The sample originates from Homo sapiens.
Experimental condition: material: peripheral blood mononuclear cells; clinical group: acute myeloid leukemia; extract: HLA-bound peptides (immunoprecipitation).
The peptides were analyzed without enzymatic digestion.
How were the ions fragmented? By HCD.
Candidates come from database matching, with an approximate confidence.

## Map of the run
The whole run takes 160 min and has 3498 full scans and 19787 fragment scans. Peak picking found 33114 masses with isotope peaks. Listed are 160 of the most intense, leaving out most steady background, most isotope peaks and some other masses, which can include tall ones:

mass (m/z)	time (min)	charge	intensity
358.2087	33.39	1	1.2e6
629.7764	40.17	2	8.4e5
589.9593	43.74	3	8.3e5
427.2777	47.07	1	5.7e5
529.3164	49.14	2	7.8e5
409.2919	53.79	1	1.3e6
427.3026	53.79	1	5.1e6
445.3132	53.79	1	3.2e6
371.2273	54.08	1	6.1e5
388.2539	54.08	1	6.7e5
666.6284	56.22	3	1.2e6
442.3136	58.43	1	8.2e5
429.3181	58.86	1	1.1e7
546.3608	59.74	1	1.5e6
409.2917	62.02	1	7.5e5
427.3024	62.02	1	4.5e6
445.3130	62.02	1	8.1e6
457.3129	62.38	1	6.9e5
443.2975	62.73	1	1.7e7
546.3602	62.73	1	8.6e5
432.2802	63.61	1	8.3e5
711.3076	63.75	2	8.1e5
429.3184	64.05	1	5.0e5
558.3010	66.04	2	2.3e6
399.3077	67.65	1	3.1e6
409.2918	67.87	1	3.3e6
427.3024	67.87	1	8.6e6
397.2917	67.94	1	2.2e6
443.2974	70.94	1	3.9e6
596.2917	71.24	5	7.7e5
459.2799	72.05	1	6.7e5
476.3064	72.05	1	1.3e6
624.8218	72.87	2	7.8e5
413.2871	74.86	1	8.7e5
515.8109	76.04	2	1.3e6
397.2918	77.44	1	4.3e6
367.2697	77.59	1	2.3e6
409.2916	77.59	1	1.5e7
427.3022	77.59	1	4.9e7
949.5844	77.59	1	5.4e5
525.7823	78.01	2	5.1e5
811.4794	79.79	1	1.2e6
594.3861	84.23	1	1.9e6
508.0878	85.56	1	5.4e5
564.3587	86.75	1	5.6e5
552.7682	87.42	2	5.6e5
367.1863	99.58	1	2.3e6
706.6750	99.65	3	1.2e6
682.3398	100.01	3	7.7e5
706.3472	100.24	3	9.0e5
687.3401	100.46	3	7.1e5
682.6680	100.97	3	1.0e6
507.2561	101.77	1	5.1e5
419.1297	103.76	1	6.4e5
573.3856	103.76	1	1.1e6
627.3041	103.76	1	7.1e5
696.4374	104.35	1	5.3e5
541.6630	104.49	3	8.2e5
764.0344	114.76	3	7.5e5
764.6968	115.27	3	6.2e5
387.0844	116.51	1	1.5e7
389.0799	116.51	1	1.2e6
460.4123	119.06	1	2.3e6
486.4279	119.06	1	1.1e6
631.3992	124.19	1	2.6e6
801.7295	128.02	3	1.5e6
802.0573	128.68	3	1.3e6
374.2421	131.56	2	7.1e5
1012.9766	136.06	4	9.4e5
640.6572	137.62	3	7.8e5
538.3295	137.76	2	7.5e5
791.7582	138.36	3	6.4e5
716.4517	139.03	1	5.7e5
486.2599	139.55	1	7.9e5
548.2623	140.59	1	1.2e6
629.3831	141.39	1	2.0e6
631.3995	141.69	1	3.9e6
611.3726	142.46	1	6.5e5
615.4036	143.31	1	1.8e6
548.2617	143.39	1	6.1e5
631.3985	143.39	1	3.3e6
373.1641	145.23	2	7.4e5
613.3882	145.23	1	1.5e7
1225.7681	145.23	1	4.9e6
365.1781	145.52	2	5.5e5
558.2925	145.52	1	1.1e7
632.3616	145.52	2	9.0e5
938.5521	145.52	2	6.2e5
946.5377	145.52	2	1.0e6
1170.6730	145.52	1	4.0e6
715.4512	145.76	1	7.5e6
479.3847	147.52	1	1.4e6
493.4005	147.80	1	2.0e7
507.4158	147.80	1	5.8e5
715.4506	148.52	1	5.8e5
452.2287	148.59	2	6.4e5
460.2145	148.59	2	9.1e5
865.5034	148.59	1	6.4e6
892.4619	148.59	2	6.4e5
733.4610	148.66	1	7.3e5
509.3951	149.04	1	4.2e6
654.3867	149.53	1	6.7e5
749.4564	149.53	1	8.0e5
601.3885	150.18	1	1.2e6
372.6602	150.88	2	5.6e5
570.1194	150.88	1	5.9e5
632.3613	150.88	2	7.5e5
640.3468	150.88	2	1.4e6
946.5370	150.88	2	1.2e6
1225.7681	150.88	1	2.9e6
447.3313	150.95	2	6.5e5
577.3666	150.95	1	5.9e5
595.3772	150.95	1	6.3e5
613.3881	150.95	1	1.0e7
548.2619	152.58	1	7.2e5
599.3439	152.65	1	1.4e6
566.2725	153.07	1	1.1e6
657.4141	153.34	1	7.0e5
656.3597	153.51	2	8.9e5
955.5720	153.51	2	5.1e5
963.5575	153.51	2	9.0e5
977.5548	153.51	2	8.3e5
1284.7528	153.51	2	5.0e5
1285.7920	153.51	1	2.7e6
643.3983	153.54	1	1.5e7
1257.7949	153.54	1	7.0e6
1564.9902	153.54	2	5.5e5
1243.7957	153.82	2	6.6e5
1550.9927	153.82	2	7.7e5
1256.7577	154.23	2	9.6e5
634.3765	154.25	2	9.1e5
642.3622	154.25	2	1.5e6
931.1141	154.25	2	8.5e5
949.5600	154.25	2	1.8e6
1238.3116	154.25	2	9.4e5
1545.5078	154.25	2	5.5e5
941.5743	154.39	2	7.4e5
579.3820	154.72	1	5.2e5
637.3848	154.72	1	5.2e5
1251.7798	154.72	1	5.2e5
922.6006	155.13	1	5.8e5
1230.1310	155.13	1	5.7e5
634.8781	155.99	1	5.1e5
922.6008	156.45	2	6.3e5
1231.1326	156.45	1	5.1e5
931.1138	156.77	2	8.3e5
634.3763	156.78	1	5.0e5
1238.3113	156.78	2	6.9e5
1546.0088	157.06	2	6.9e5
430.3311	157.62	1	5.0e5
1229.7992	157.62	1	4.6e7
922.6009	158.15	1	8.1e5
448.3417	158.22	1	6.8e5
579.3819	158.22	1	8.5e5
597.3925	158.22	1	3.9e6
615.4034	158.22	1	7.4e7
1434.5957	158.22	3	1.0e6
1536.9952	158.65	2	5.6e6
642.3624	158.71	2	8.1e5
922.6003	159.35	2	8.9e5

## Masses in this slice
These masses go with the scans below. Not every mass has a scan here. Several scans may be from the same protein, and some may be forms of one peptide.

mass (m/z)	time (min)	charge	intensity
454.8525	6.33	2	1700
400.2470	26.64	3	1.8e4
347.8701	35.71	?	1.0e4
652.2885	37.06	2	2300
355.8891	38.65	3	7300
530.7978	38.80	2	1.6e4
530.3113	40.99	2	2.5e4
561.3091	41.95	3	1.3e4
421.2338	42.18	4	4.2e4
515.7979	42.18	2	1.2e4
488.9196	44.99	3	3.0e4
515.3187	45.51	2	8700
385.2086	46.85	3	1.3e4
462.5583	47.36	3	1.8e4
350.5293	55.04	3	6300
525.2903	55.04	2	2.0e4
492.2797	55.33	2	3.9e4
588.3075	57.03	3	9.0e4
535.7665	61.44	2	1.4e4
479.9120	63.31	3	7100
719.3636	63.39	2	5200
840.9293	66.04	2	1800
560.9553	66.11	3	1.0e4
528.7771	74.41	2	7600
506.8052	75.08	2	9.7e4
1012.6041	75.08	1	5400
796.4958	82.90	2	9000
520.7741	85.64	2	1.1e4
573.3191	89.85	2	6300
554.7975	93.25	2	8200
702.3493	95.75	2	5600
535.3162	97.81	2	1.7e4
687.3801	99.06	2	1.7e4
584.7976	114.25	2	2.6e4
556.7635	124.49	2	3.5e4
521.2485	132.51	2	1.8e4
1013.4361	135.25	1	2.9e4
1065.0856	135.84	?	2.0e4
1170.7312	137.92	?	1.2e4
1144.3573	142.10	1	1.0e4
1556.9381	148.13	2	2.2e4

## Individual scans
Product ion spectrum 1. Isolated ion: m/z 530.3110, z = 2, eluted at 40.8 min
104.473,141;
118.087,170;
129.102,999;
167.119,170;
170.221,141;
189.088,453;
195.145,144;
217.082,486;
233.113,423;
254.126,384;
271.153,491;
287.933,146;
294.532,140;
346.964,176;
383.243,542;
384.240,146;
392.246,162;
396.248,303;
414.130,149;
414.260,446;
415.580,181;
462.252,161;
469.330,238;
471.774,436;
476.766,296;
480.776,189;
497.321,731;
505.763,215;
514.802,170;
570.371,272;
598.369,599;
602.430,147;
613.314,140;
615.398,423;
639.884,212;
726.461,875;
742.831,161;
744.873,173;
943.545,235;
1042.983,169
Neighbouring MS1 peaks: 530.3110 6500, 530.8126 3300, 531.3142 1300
Candidate sequences:
* NRIITKTDV | 0.98
Peak labels: 118.087 y1 | 233.113 y2 | 254.126 b2-NH3 | 271.153 b2 | 384.240 b3 | 414.260 b7^2+ | 462.252 y4 | 471.774 b8^2+ | 497.321 b4 | 570.371 a5 | 598.369 b5 | 726.461 b6

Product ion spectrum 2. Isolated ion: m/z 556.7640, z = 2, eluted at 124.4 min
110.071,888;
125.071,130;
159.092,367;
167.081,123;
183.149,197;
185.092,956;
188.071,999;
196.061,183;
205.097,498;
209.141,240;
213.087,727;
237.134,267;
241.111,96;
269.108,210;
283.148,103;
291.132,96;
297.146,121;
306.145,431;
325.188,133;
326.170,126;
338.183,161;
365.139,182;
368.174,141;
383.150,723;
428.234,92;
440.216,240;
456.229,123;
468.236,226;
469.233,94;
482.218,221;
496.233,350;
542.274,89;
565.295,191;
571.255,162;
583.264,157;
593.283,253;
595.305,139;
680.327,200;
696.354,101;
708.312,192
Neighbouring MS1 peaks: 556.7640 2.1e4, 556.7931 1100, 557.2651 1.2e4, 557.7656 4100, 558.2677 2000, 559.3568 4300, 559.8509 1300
Candidate sequences:
* DPLNMHVTW | 0.99
Peak labels: 110.071 imm H | 159.092 imm W | 185.092 a2 | 205.097 y1 | 209.141 internal HV-CO | 213.087 b2 | 237.134 internal HV | 241.111 internal MH-CO | 269.108 internal MH | 306.145 y2 | 325.188 internal PLN | 326.170 b3 | 338.183 internal HVT | 368.174 internal MHV | 383.150 internal NMH | 440.216 b4 | 456.229 internal PLNM | 482.218 internal NMHV | 496.233 internal LNMH | 542.274 y4 | 571.255 b5 | 593.283 internal PLNMH | 708.312 b6

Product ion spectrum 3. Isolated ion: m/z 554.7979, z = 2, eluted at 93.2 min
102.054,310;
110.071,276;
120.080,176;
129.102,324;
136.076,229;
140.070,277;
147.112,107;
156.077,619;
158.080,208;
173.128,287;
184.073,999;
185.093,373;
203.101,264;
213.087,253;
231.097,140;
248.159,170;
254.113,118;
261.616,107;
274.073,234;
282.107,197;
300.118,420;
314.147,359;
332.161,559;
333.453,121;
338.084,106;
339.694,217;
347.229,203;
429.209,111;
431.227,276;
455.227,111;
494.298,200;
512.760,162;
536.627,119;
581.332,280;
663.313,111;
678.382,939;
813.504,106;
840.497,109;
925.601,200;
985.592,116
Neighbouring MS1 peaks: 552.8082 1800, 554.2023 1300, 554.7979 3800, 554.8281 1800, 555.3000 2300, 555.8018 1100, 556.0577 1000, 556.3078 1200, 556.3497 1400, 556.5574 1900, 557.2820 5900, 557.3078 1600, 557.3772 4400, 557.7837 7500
Candidate sequences:
* ETSLPSFVTK | 0.99
Peak labels: 102.054 a1 | 120.080 imm F | 129.102 y1-H2O | 147.112 y1 | 203.101 a2 | 213.087 b2-H2O | 231.097 b2 | 248.159 y2 | 300.118 b3-H2O | 314.147 internal PSF-H2O | 332.161 internal PSF | 339.694 y6^2+ | 347.229 y3 | 431.227 internal PSFV | 494.298 y4 | 581.332 y5 | 678.382 y6

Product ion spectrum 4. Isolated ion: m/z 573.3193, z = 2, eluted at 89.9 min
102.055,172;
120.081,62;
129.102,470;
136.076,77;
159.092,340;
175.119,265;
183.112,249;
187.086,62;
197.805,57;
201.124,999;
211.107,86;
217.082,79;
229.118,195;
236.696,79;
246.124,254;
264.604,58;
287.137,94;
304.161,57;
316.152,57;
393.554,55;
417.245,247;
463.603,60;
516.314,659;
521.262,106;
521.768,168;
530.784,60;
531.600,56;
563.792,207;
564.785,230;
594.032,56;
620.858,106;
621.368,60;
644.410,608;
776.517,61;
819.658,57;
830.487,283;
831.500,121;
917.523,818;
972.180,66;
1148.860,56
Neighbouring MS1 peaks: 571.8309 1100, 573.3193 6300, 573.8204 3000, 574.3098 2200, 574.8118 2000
Candidate sequences:
* EVSWKVLER | 0.99
Peak labels: 102.055 a1 | 159.092 imm W | 175.119 y1 | 201.124 a2 | 211.107 b2-H2O | 229.118 b2 | 287.137 y2-NH3 | 304.161 y2 | 316.152 b3 | 417.245 y3 | 516.314 y4 | 644.410 y5 | 830.487 y6 | 917.523 y7

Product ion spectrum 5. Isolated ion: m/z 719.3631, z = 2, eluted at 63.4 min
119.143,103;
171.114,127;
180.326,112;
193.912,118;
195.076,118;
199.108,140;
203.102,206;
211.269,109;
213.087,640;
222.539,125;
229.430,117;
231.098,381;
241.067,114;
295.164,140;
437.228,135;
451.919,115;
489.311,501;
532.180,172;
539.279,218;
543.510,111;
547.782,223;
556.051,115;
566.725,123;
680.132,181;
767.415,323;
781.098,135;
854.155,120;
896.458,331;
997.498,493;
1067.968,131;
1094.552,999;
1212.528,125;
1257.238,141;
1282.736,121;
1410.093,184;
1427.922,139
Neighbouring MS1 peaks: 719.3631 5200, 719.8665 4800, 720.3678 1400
Candidate sequences:
* ETLPTEYDSRVK | 0.99
Peak labels: 171.114 internal PT-CO | 199.108 internal PT | 203.102 a2 | 213.087 b2-H2O | 231.098 b2 | 489.311 y4 | 547.782 y9^2+ | 767.415 y6 | 896.458 y7 | 997.498 y8 | 1094.552 y9

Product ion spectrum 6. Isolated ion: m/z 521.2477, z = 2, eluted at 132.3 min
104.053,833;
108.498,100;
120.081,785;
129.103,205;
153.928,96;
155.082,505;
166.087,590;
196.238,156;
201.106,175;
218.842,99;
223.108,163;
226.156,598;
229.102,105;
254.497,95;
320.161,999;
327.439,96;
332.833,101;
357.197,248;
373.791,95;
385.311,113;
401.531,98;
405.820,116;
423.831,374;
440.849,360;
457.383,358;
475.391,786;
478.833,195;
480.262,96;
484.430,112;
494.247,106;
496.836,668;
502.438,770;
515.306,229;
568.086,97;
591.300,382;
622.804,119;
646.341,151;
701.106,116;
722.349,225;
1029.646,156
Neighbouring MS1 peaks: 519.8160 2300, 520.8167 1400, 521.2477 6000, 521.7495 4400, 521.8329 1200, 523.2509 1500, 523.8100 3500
Candidate sequences:
* MPKFSMPGF | 0.99
Peak labels: 104.053 imm M | 120.081 imm F | 166.087 y1 | 201.106 a2 | 223.108 y2 | 229.102 b2 | 320.161 y3 | 357.197 b3 | 494.247 internal KFSM | 591.300 b5 | 722.349 b6

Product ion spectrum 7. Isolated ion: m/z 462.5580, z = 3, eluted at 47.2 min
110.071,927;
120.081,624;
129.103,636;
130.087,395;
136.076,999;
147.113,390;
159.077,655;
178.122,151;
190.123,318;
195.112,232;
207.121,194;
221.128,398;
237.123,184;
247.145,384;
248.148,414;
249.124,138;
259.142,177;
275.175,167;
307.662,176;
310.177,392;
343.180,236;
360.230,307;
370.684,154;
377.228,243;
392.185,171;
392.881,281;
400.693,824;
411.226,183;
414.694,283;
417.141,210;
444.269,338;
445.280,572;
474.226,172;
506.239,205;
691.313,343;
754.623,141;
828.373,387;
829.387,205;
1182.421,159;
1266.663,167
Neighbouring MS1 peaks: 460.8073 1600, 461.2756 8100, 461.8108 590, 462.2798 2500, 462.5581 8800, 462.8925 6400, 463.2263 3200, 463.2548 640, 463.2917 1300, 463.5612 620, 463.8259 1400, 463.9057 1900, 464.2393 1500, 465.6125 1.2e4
Candidate sequences:
* DAYRQGHFTYK | 0.99
Peak labels: 110.071 imm H | 120.081 imm F | 129.103 y1-H2O | 130.087 y1-NH3 | 136.076 imm Y | 147.113 y1 | 159.077 a2 | 221.128 internal FT-CO | 249.124 internal FT | 310.177 y2 | 411.226 y3 | 414.694 b7^2+ | 506.239 b4 | 691.313 b6 | 828.373 b7

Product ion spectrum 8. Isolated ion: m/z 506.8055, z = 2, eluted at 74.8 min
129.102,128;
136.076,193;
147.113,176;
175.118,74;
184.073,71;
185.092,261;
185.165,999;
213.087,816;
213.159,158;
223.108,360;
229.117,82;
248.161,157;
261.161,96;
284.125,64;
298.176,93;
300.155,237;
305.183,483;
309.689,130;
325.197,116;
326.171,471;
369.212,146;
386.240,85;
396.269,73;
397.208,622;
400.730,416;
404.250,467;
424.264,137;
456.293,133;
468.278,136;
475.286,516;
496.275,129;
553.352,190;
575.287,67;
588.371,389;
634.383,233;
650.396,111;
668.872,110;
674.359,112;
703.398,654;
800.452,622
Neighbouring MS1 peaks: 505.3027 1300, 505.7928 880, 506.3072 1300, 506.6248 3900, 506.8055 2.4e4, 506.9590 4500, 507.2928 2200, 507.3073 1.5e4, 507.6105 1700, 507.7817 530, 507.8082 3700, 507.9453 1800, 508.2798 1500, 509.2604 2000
Candidate sequences:
* IVPDIAVGTK | 0.99
Peak labels: 129.102 y1-H2O | 147.113 y1 | 185.092 internal PD-CO | 185.165 a2 | 213.087 internal PD | 213.159 b2 | 229.117 internal DI | 248.161 y2 | 300.155 internal DIA | 305.183 y3 | 326.171 internal PDI | 386.240 y4-H2O | 397.208 internal PDIA | 400.730 y8^2+ | 404.250 y4 | 475.286 y5 | 496.275 internal PDIAV | 588.371 y6 | 703.398 y7 | 800.452 y8

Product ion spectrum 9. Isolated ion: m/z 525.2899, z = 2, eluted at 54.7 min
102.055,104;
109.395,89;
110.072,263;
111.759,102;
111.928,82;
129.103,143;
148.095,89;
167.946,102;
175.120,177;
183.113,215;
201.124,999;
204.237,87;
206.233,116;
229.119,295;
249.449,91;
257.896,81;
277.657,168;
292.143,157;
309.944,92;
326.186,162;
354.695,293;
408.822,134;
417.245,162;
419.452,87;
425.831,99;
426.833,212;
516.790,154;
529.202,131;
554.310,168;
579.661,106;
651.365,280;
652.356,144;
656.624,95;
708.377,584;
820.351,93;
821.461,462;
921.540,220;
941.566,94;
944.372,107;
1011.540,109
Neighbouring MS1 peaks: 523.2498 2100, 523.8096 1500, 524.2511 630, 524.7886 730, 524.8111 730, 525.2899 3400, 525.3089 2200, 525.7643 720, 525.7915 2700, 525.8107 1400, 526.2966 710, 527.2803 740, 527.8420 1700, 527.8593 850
Candidate sequences:
* EVLGPHLER | 0.99
Peak labels: 102.055 a1 | 110.072 imm H | 175.120 y1 | 201.124 a2 | 229.119 b2 | 277.657 y4^2+ | 292.143 internal GPH | 326.186 y5^2+ | 354.695 y6^2+ | 417.245 y3 | 554.310 y4 | 651.365 y5 | 708.377 y6 | 821.461 y7

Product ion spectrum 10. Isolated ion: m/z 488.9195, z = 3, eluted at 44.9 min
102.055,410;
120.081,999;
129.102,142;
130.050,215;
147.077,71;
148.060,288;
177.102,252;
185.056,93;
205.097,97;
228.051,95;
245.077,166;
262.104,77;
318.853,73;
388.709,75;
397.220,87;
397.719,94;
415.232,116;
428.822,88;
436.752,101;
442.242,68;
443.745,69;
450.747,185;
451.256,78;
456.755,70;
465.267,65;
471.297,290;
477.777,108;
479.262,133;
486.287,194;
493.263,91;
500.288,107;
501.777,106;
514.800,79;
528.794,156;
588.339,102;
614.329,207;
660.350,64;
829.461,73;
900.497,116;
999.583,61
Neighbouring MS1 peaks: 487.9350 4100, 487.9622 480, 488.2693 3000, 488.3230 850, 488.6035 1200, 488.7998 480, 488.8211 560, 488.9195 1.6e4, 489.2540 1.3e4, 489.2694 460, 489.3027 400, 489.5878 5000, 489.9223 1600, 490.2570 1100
Candidate sequences:
* KDRVDKSAVGFNE | 0.99
Peak labels: 102.055 imm E | 120.081 imm F | 130.050 y1-H2O | 148.060 y1 | 177.102 internal GF-CO | 205.097 internal GF | 245.077 y2-NH3 | 262.104 y2 | 415.232 b7^2+ | 442.242 b8-NH3^2+ | 450.747 b8^2+ | 500.288 b9^2+ | 528.794 b10^2+ | 614.329 b5 | 829.461 b7 | 900.497 b8

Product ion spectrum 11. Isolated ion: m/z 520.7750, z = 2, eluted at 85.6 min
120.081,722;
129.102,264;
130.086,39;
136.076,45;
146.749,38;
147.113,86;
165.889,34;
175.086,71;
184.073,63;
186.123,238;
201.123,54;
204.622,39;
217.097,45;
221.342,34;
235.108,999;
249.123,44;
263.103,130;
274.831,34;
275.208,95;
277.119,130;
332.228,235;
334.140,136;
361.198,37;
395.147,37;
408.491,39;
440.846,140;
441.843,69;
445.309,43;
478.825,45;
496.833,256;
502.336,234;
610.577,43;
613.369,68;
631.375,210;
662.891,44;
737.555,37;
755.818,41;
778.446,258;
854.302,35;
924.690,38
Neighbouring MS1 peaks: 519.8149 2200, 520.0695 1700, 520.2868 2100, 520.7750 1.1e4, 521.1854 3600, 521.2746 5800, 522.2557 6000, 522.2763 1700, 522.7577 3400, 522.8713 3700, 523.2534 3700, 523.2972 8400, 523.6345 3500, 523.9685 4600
Candidate sequences:
* DFFEGIGKK | 0.99
Peak labels: 120.081 imm F | 129.102 y1-H2O | 130.086 y1-NH3 | 147.113 y1 | 186.123 internal GK | 235.108 a2 | 249.123 internal FE-CO | 263.103 b2 | 275.208 y2 | 277.119 internal FE | 332.228 y3 | 334.140 internal FEG | 445.309 y4 | 502.336 y5 | 613.369 y6-H2O | 631.375 y6 | 778.446 y7

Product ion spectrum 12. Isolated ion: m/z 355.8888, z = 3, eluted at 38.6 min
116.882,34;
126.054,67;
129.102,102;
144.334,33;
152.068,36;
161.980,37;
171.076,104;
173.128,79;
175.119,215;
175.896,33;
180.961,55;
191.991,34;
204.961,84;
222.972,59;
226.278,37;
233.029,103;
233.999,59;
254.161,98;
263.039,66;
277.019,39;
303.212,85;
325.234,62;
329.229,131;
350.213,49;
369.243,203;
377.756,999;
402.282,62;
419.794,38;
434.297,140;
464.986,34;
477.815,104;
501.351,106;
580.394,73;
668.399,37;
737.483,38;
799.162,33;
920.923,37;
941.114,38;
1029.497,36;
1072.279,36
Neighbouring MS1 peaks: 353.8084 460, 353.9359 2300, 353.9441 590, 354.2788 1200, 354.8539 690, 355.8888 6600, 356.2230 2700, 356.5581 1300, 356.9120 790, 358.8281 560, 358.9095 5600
Candidate sequences:
* DPVPVRVRK | 0.98
Peak labels: 129.102 y1-H2O | 303.212 y2 | 329.229 y5^2+ | 350.213 precursor-NH3^3+ | 369.243 y6-NH3^2+ | 377.756 y6^2+ | 402.282 y3 | 737.483 y6-NH3

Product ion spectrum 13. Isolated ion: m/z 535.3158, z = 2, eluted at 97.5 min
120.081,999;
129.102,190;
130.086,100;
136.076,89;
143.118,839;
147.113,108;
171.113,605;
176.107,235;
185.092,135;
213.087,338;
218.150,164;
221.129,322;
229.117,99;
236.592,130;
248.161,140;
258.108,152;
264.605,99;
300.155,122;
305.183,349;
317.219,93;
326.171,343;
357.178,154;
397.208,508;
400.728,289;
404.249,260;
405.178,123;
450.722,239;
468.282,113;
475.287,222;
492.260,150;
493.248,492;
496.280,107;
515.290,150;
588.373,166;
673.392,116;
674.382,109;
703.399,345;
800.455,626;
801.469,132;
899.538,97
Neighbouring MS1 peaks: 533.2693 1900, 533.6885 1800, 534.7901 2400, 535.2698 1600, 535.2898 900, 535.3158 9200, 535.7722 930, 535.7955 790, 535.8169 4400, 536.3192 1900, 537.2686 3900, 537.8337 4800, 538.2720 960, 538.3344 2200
Against scan 8, this peptide measures about 57.02 Da heavier. Shared peaks include scan 8's y2, y3, y4, y5, y6, y7, y8 and y8^2+.
Candidate sequences:
* GIVPDIAVGTK | 0.99
Peak labels: 129.102 y1-H2O | 130.086 y1-NH3 | 143.118 a2 | 147.113 y1 | 171.113 b2 | 185.092 internal PD-CO | 213.087 internal PD | 229.117 internal DI | 248.161 y2 | 300.155 internal DIA | 305.183 y3 | 326.171 internal PDI | 397.208 internal PDIA | 400.728 y8^2+ | 404.249 y4 | 475.287 y5 | 496.280 internal PDIAV | 588.373 y6 | 703.399 y7 | 800.455 y8

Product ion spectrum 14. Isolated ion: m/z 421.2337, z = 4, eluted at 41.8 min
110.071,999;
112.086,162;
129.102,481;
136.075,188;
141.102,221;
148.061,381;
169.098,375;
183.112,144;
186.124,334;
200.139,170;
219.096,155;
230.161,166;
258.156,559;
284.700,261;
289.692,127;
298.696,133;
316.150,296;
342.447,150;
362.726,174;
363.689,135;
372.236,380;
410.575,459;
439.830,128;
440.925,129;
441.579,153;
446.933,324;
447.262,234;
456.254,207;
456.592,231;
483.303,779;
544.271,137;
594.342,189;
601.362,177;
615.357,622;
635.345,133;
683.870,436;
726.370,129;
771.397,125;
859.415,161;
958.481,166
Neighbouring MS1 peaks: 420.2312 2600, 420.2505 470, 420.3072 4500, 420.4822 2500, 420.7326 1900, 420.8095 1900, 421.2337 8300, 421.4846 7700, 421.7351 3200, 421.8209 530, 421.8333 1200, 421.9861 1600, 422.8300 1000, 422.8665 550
Candidate sequences:
* RTPKIQVYSRHPAE | 0.99
Peak labels: 110.071 imm H | 112.086 imm R-NH3 | 136.075 imm Y | 141.102 internal PA-CO | 148.061 y1 | 169.098 internal PA | 219.096 y2 | 230.161 a2 | 258.156 b2 | 289.692 b5-H2O^2+ | 298.696 b5^2+ | 316.150 y3 | 362.726 b6^2+ | 410.575 b10^3+ | 456.254 b11^3+ | 456.592 b11^3+ iso1 | 483.303 b4 | 615.357 b10^2+ | 859.415 y7 | 958.481 y8

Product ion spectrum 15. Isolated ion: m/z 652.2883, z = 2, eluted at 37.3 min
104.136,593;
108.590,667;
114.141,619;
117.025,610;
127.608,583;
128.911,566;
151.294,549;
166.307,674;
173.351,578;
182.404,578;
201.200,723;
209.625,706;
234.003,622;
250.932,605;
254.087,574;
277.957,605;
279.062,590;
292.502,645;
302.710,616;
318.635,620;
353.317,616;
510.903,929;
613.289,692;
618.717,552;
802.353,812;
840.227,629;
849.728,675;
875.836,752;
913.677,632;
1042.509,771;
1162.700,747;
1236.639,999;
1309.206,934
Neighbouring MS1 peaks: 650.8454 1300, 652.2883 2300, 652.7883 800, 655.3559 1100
Candidate sequences: unknown

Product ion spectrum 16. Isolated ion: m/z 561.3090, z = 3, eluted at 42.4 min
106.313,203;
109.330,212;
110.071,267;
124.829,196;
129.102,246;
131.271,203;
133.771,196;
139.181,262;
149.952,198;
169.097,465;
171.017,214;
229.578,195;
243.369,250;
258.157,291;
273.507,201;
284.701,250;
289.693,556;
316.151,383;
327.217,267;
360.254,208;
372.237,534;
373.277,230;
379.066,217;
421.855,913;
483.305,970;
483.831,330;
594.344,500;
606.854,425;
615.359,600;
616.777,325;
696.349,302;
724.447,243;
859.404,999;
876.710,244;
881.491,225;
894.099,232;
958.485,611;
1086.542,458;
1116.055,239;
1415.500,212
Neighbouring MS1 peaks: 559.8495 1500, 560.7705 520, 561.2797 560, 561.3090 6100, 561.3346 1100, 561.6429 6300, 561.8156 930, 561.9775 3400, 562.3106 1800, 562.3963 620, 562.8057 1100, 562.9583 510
The same neutral mass as scan 14, in a different charge state. Shared peaks include that scan's b2, b4, b10^2+, y3, y7 and y8.
Candidate sequences:
* RTPKIQVYSRHPAE | 0.99
Peak labels: 110.071 imm H | 169.097 internal PA | 258.157 b2 | 289.693 b5-H2O^2+ | 316.151 y3 | 327.217 a3 | 483.305 b4 | 606.854 b10-NH3^2+ | 615.359 b10^2+ | 696.349 y6 | 724.447 b6 | 859.404 y7 | 958.485 y8 | 1086.542 y9

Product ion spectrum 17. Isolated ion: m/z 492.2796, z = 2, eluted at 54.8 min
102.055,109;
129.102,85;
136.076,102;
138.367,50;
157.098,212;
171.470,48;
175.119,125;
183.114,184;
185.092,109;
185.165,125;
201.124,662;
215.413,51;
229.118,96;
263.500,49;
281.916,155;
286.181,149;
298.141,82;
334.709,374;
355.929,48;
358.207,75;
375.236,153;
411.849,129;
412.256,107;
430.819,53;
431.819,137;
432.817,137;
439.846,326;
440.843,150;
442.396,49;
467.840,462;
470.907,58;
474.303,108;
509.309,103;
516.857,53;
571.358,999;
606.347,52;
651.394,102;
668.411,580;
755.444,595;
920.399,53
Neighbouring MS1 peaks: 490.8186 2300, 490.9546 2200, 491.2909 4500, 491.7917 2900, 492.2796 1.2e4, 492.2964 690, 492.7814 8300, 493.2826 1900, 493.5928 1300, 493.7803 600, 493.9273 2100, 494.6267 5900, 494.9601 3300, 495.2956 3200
Candidate sequences:
* EVSPPVTVR | 0.99
Peak labels: 102.055 a1 | 157.098 internal SP-CO | 175.119 y1 | 185.092 internal SP | 201.124 a2 | 229.118 b2 | 286.181 y5^2+ | 298.141 b3-H2O | 334.709 y6^2+ | 358.207 y3-NH3 | 375.236 y3 | 474.303 y4 | 571.358 y5 | 668.411 y6 | 755.444 y7

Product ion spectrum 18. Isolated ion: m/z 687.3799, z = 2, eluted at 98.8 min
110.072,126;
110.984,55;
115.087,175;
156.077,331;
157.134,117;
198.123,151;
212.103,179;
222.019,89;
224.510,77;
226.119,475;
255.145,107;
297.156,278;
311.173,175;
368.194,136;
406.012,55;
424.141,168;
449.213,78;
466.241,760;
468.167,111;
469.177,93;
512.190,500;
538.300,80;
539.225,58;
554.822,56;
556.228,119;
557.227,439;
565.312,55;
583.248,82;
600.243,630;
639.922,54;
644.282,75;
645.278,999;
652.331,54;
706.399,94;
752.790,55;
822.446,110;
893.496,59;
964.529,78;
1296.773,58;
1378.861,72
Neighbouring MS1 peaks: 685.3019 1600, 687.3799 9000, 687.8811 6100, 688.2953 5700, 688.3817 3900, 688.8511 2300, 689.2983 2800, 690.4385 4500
Candidate sequences:
* AIPQAAGLSVPNVH | 0.99
Peak labels: 110.072 imm H | 156.077 y1 | 157.134 a2 | 255.145 y2 | 297.156 internal PQA | 311.173 internal VPN | 368.194 internal PQAA | 449.213 y4-NH3 | 466.241 y4 | 538.300 internal PQAAGL | 565.312 y5 | 652.331 y6 | 822.446 y8 | 893.496 y9 | 964.529 y10

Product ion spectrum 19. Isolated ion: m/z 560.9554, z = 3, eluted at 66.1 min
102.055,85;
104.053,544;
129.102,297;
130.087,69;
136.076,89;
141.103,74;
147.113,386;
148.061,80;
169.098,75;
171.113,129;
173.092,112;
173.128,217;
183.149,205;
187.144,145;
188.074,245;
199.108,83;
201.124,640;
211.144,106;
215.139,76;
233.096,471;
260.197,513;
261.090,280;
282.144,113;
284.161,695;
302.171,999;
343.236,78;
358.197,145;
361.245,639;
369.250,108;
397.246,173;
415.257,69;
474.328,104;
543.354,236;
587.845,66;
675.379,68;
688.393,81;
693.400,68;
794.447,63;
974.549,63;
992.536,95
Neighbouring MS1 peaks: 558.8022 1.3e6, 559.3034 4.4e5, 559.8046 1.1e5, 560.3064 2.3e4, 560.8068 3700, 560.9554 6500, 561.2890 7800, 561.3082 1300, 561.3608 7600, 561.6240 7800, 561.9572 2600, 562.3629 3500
Candidate sequences:
* MEAPTTAYKKTTPIE | 0.90
Peak labels: 102.055 imm E | 104.053 imm M | 136.076 imm Y | 148.061 y1 | 233.096 a2 | 261.090 b2 | 358.197 y3 | 675.379 y12^2+ | 688.393 y6

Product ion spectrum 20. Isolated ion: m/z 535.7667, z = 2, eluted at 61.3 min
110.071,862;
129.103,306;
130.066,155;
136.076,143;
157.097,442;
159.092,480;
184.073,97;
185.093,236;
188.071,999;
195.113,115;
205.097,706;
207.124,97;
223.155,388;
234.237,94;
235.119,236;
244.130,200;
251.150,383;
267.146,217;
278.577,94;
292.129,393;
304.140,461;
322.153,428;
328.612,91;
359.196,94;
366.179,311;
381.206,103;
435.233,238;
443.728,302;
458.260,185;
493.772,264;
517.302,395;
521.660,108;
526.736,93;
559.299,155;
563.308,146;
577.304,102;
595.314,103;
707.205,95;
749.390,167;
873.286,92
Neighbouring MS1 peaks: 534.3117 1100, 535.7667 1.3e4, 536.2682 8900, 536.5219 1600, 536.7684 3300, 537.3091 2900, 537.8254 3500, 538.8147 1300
Candidate sequences:
* SPHLDKTSW | 0.99
Peak labels: 110.071 imm H | 157.097 a2 | 159.092 imm W | 185.093 b2 | 205.097 y1 | 207.124 internal PH-CO | 223.155 internal HL-CO | 235.119 internal PH | 244.130 internal DK | 251.150 internal HL | 292.129 y2 | 304.140 b3-H2O | 322.153 b3 | 366.179 internal HLD | 381.206 b7-H2O^2+ | 435.233 b4 | 443.728 y7^2+ | 458.260 internal LDKT | 749.390 y6

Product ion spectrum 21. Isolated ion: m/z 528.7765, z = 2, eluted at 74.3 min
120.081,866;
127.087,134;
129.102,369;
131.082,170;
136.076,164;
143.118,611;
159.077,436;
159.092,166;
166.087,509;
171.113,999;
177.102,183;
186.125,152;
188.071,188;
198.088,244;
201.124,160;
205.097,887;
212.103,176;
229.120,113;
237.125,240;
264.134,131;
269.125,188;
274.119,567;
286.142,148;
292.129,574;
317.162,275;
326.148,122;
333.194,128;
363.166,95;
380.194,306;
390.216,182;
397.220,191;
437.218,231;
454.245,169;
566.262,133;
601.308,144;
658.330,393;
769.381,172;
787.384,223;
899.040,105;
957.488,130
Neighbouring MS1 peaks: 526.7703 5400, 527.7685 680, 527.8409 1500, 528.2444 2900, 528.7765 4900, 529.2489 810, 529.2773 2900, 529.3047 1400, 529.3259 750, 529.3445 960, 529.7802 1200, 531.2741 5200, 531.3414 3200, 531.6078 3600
Candidate sequences:
* VAVEGPNGKW | 0.99
Peak labels: 143.118 a2 | 159.092 imm W | 171.113 b2 | 205.097 y1 | 269.125 internal GPN | 286.142 internal VEG | 326.148 internal GPNG | 333.194 y2 | 390.216 y3 | 397.220 internal PNGK | 601.308 y5 | 658.330 y6 | 787.384 y7 | 957.488 y9

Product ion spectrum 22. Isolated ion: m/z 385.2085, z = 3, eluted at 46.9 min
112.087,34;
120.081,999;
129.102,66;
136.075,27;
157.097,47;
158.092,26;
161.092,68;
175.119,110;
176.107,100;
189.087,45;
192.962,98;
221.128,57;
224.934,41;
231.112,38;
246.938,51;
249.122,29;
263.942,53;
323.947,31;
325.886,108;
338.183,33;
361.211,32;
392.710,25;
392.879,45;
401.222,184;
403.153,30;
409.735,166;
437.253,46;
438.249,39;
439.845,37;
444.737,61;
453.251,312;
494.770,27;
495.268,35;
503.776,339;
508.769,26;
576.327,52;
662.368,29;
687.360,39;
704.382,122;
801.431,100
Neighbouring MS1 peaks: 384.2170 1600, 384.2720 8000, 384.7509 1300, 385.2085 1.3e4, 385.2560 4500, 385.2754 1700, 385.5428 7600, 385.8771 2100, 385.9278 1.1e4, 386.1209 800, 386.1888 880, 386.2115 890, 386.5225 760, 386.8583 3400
Candidate sequences:
* FTSPQRVYR | 0.99
Peak labels: 112.087 imm R-NH3 | 120.081 imm F | 136.075 imm Y | 158.092 y1-NH3 | 161.092 internal TS-CO | 175.119 y1 | 189.087 internal TS | 221.128 a2 | 231.112 b2-H2O | 249.122 b2 | 338.183 y2 | 361.211 y5^2+ | 401.222 y6-NH3^2+ | 409.735 y6^2+ | 437.253 y3 | 444.737 y7-NH3^2+ | 453.251 y7^2+ | 494.770 y8-H2O^2+ | 495.268 y8-NH3^2+ | 503.776 y8^2+ | 576.327 y4-NH3 | 704.382 y5-NH3 | 801.431 y6-NH3

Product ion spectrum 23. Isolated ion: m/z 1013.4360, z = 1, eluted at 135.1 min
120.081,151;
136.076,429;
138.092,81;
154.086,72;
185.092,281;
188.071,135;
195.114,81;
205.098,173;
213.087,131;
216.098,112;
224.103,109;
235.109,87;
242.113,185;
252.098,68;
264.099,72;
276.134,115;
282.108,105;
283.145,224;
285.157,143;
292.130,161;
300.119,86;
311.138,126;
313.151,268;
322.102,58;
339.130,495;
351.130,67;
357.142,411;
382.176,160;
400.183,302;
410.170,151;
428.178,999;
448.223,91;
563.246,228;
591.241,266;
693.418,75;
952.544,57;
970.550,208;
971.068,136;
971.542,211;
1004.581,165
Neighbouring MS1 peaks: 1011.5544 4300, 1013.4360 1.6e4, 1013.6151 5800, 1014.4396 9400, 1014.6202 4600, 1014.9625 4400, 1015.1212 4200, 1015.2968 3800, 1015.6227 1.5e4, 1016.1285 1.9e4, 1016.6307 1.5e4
Candidate sequences:
* DPSGAYFAW | 0.99
Peak labels: 120.081 imm F | 136.076 imm Y | 185.092 a2 | 205.098 y1 | 213.087 b2 | 216.098 internal SGA | 224.103 internal PSG-H2O | 235.109 internal AY | 242.113 internal PSG | 276.134 y2 | 283.145 internal YF-CO | 292.130 internal GAY | 300.119 b3 | 311.138 internal YF | 313.151 internal PSGA | 339.130 b4-H2O | 357.142 b4 | 382.176 internal AYF | 400.183 a5 | 410.170 b5-H2O | 428.178 b5 | 563.246 a6 | 591.241 b6

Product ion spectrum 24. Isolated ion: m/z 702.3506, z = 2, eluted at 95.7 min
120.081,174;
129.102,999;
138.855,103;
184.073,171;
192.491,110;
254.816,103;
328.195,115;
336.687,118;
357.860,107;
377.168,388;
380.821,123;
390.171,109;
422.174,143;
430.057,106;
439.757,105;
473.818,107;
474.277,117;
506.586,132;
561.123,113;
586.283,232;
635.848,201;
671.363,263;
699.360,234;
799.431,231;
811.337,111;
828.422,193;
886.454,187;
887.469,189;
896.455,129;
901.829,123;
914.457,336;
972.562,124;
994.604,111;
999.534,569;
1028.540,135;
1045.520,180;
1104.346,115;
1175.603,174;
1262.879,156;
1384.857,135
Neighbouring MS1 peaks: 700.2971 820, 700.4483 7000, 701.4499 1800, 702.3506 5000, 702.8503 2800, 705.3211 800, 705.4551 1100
Candidate sequences: no reliable match

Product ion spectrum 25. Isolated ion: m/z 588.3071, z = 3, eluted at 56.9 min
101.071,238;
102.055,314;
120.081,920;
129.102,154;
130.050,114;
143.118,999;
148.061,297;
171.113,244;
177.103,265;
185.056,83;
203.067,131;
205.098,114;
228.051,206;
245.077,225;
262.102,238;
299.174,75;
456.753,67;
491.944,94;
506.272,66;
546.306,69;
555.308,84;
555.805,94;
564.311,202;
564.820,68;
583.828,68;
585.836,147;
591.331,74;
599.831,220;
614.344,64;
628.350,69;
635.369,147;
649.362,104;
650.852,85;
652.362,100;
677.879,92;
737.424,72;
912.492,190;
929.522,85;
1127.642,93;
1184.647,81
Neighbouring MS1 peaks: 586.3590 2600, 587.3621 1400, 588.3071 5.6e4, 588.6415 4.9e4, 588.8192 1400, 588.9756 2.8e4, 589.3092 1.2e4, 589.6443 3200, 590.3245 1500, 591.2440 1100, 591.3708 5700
Relative to scan 10, this peptide measures about 298.16 Da heavier. Shared peaks include that scan's y1 and y2. Moved by the same mass, divided by the ion's charge: scan 10's b5 to 912.492 (b8 here), b7^2+ to 564.311 (b10^2+ here), b8^2+ to 599.831 (b11^2+ here), b9^2+ to 649.362 (b12^2+ here), b10^2+ to 677.879 (b13^2+ here).
Candidate sequences:
* GIQKDRVDKSAVGFNE | 0.99
Peak labels: 101.071 imm Q | 102.055 imm E | 120.081 imm F | 130.050 y1-H2O | 143.118 a2 | 148.061 y1 | 171.113 b2 | 177.103 internal GF-CO | 205.098 internal GF | 245.077 y2-NH3 | 262.102 y2 | 299.174 b3 | 456.753 b8^2+ | 555.308 b10-H2O^2+ | 555.805 b10-NH3^2+ | 564.311 b10^2+ | 599.831 b11^2+ | 649.362 b12^2+ | 677.879 b13^2+ | 912.492 b8

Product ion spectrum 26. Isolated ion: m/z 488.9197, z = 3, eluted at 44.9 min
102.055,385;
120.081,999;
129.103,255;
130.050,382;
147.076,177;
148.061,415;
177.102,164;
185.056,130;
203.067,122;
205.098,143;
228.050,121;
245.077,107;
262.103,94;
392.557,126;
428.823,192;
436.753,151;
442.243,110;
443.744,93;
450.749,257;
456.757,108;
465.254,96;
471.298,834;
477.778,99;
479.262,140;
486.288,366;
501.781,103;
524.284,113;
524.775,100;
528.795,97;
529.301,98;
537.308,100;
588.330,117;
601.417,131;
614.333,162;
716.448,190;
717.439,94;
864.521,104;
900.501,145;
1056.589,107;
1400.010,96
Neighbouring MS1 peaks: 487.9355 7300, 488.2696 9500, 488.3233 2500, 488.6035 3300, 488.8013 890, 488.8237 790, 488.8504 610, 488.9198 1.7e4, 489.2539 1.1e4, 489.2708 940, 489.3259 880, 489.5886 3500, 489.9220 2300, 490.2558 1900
The same precursor as scan 10 and at about the same time. The peaks in common include scan 10's b5, b8, b8^2+, b10^2+, y1 and y2.
Candidate sequences:
* KDRVDKSAVGFNE | 0.90
Peak labels: 102.055 imm E | 120.081 imm F | 130.050 y1-H2O | 148.061 y1 | 245.077 y2-NH3 | 262.103 y2 | 442.243 b8-NH3^2+ | 450.749 b8^2+ | 528.795 b10^2+ | 529.301 b10^2+ iso1 | 614.333 b5 | 900.501 b8 | 1056.589 b10

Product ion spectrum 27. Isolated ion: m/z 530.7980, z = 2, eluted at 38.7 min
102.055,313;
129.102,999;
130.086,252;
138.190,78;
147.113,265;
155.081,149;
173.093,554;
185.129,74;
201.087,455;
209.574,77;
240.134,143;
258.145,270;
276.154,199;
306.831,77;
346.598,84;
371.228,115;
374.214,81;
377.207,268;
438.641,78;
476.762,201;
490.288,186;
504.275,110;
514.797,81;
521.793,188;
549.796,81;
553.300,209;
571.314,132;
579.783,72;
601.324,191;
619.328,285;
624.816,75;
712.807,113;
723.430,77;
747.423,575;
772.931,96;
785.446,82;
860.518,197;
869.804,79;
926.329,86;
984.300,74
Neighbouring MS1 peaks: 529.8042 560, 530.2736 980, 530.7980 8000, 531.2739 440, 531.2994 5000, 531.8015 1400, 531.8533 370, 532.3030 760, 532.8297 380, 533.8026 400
Candidate sequences:
* EAIKEITEK | 0.99
Peak labels: 102.055 a1 | 129.102 y1-H2O | 130.086 y1-NH3 | 147.113 y1 | 173.093 a2 | 185.129 internal AI | 201.087 b2 | 258.145 y2-H2O | 276.154 y2 | 371.228 internal IKE | 374.214 y6^2+ | 377.207 y3 | 490.288 y4 | 521.793 precursor-H2O^2+ | 553.300 b5-H2O | 571.314 b5 | 601.324 y5-H2O | 619.328 y5 | 747.423 y6 | 785.446 b7 | 860.518 y7

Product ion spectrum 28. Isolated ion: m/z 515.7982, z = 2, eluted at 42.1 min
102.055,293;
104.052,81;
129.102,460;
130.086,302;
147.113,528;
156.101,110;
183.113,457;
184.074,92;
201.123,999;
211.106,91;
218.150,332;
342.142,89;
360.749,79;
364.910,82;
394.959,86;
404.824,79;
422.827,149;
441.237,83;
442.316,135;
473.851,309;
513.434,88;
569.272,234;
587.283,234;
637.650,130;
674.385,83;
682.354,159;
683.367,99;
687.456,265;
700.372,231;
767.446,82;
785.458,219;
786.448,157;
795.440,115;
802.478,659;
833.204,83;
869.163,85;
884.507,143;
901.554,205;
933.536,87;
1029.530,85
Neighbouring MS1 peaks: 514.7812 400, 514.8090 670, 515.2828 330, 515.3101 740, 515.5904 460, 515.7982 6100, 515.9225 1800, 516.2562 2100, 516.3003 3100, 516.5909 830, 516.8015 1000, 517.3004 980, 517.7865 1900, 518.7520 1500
Candidate sequences:
* EVDSRLIAK | 0.99
Peak labels: 102.055 a1 | 129.102 y1-H2O | 130.086 y1-NH3 | 147.113 y1 | 201.123 a2 | 211.106 b2-H2O | 218.150 y2 | 569.272 b5-H2O | 587.283 b5 | 682.354 b6-H2O | 687.456 y6 | 700.372 b6 | 785.458 y7-NH3 | 795.440 b7-H2O | 802.478 y7 | 884.507 y8-NH3 | 901.554 y8

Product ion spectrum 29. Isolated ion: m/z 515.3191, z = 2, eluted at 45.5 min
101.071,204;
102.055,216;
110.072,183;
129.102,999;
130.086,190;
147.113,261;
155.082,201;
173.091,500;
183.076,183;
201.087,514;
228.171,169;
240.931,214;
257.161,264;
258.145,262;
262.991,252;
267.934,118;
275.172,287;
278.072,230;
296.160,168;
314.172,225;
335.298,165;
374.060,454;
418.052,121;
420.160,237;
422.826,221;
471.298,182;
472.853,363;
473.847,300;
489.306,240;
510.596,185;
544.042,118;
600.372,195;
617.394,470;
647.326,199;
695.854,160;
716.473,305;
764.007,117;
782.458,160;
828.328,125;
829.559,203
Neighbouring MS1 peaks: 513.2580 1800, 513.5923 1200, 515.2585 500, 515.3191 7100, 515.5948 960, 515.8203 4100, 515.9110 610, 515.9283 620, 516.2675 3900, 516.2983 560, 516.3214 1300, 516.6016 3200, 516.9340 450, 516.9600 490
Candidate sequences:
* EALVKTLQK | 0.99
Peak labels: 101.071 imm Q | 102.055 a1 | 129.102 y1-H2O | 130.086 y1-NH3 | 147.113 y1 | 173.091 a2 | 183.076 b2-H2O | 201.087 b2 | 228.171 internal VK | 257.161 y2-H2O | 258.145 y2-NH3 | 275.172 y2 | 296.160 b3-H2O | 314.172 b3 | 471.298 y4-H2O | 489.306 y4 | 600.372 y5-NH3 | 617.394 y5 | 716.473 y6 | 829.559 y7

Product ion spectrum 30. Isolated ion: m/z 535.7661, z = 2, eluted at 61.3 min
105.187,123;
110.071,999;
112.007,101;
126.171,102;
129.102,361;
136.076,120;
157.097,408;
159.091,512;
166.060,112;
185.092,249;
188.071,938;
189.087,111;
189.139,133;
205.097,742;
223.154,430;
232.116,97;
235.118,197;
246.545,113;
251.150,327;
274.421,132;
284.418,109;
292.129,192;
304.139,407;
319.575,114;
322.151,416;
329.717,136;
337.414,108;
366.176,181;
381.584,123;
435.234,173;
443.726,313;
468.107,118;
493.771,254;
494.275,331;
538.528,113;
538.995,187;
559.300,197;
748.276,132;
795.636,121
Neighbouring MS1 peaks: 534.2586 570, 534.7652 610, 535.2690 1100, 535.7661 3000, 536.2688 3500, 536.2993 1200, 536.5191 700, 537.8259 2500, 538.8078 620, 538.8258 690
The same precursor as scan 20 and at about the same time. Recurring here: scan 20's b2, b3, b4, y1, y2 and y7^2+.
Candidate sequences:
* SPHLDKTSW | 0.98
Peak labels: 110.071 imm H | 157.097 a2 | 159.091 imm W | 185.092 b2 | 189.087 internal TS | 205.097 y1 | 223.154 internal HL-CO | 235.118 internal PH | 251.150 internal HL | 292.129 y2 | 304.139 b3-H2O | 322.151 b3 | 366.176 internal HLD | 435.234 b4 | 443.726 y7^2+ | 494.275 internal HLDK

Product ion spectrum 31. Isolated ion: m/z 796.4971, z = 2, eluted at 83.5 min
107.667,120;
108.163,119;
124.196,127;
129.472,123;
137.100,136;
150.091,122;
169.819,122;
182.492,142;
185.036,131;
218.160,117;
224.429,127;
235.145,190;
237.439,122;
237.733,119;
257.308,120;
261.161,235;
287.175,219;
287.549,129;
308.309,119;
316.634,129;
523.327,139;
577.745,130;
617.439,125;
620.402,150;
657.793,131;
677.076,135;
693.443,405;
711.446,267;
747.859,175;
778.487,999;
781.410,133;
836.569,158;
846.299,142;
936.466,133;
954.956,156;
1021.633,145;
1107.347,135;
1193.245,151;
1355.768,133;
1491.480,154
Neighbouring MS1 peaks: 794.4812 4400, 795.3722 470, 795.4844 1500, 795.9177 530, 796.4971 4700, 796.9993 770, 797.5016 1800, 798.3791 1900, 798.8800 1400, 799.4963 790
Candidate sequences: unassigned

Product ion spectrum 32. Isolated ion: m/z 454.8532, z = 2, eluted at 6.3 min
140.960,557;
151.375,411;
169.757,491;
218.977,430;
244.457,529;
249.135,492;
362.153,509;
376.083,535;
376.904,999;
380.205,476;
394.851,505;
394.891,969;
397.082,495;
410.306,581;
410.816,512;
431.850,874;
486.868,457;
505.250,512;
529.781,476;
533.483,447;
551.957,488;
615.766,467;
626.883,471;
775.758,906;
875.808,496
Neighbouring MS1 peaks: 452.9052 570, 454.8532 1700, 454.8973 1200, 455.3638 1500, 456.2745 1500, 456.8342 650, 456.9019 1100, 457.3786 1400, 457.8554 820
Candidate sequences: not identified

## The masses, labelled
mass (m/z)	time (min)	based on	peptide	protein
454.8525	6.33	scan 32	not assigned	-
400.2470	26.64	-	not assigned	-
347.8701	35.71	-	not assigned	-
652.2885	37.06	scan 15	not assigned	-
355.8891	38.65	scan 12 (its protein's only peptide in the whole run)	DPVPVRVRK	SPOCD1 (rests on one peptide)
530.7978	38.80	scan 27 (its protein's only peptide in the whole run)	EAIKEITEK	SNW1 (rests on one peptide)
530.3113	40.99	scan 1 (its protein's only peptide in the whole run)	NRIITKTDV	SMCHD1 (rests on one peptide)
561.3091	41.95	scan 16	RTPKIQVYSRHPAE	B2M
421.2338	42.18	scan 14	RTPKIQVYSRHPAE	B2M
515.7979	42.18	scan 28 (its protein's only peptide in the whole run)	EVDSRLIAK	WDFY4 (rests on one peptide)
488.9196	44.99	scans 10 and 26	KDRVDKSAVGFNE	HCLS1
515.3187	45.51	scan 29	EALVKTLQK	MACF1
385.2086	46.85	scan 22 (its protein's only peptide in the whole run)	FTSPQRVYR	UNC50 (rests on one peptide)
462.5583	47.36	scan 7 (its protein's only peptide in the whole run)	DAYRQGHFTYK	SMC6 (rests on one peptide)
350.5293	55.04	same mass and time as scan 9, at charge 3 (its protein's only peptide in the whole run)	EVLGPHLER	TOR3A (rests on one peptide)
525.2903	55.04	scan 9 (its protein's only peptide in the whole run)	EVLGPHLER	TOR3A (rests on one peptide)
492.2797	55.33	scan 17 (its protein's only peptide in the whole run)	EVSPPVTVR	PADI4 (rests on one peptide)
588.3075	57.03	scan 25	GIQKDRVDKSAVGFNE	HCLS1
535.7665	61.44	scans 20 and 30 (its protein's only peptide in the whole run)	SPHLDKTSW	ASTE1 (rests on one peptide)
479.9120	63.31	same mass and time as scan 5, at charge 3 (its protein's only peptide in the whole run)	ETLPTEYDSRVK	PSMC3 (rests on one peptide)
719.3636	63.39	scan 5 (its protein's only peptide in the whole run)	ETLPTEYDSRVK	PSMC3 (rests on one peptide)
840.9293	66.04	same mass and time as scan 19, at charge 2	MEAPTTAYKKTTPIE	HCLS1
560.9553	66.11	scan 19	MEAPTTAYKKTTPIE	HCLS1
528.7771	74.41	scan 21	VAVEGPNGKW	AHNAK
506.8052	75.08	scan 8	IVPDIAVGTK	PTBP1
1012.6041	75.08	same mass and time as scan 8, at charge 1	IVPDIAVGTK	PTBP1
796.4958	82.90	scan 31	not assigned	-
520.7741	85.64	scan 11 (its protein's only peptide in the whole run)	DFFEGIGKK	AHDC1 (rests on one peptide)
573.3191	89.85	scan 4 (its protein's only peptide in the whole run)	EVSWKVLER	PHKB (rests on one peptide)
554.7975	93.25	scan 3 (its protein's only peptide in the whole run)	ETSLPSFVTK	PTAR1 (rests on one peptide)
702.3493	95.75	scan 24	not assigned	-
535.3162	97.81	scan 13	GIVPDIAVGTK	PTBP1
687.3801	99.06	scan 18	AIPQAAGLSVPNVH	PTBP1
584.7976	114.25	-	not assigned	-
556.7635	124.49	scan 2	DPLNMHVTW	ATAD1
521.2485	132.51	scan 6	MPKFSMPGF	AHNAK
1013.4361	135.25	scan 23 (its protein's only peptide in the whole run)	DPSGAYFAW	PSMA2 (rests on one peptide)
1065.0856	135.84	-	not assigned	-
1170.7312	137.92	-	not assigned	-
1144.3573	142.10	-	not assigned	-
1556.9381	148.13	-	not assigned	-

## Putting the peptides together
- Scans 6 and 21: 2 peptides of Neuroblast differentiation-associated protein AHNAK (AHNAK, Q09666). These scans cover residues 882-890 and 2360-2369 of its 5890 residues.
- Scans 8, 13 and 18: 3 peptides of Polypyrimidine tract-binding protein 1 (PTBP1, P26599). These scans cover residues 3-13 and 318-331 of its 557 residues.
- Scans 10, 19, 25 and 26: 3 peptides of Hematopoietic lineage cell-specific protein (HCLS1, P14317). These scans cover residues 199-229 of its 486 residues.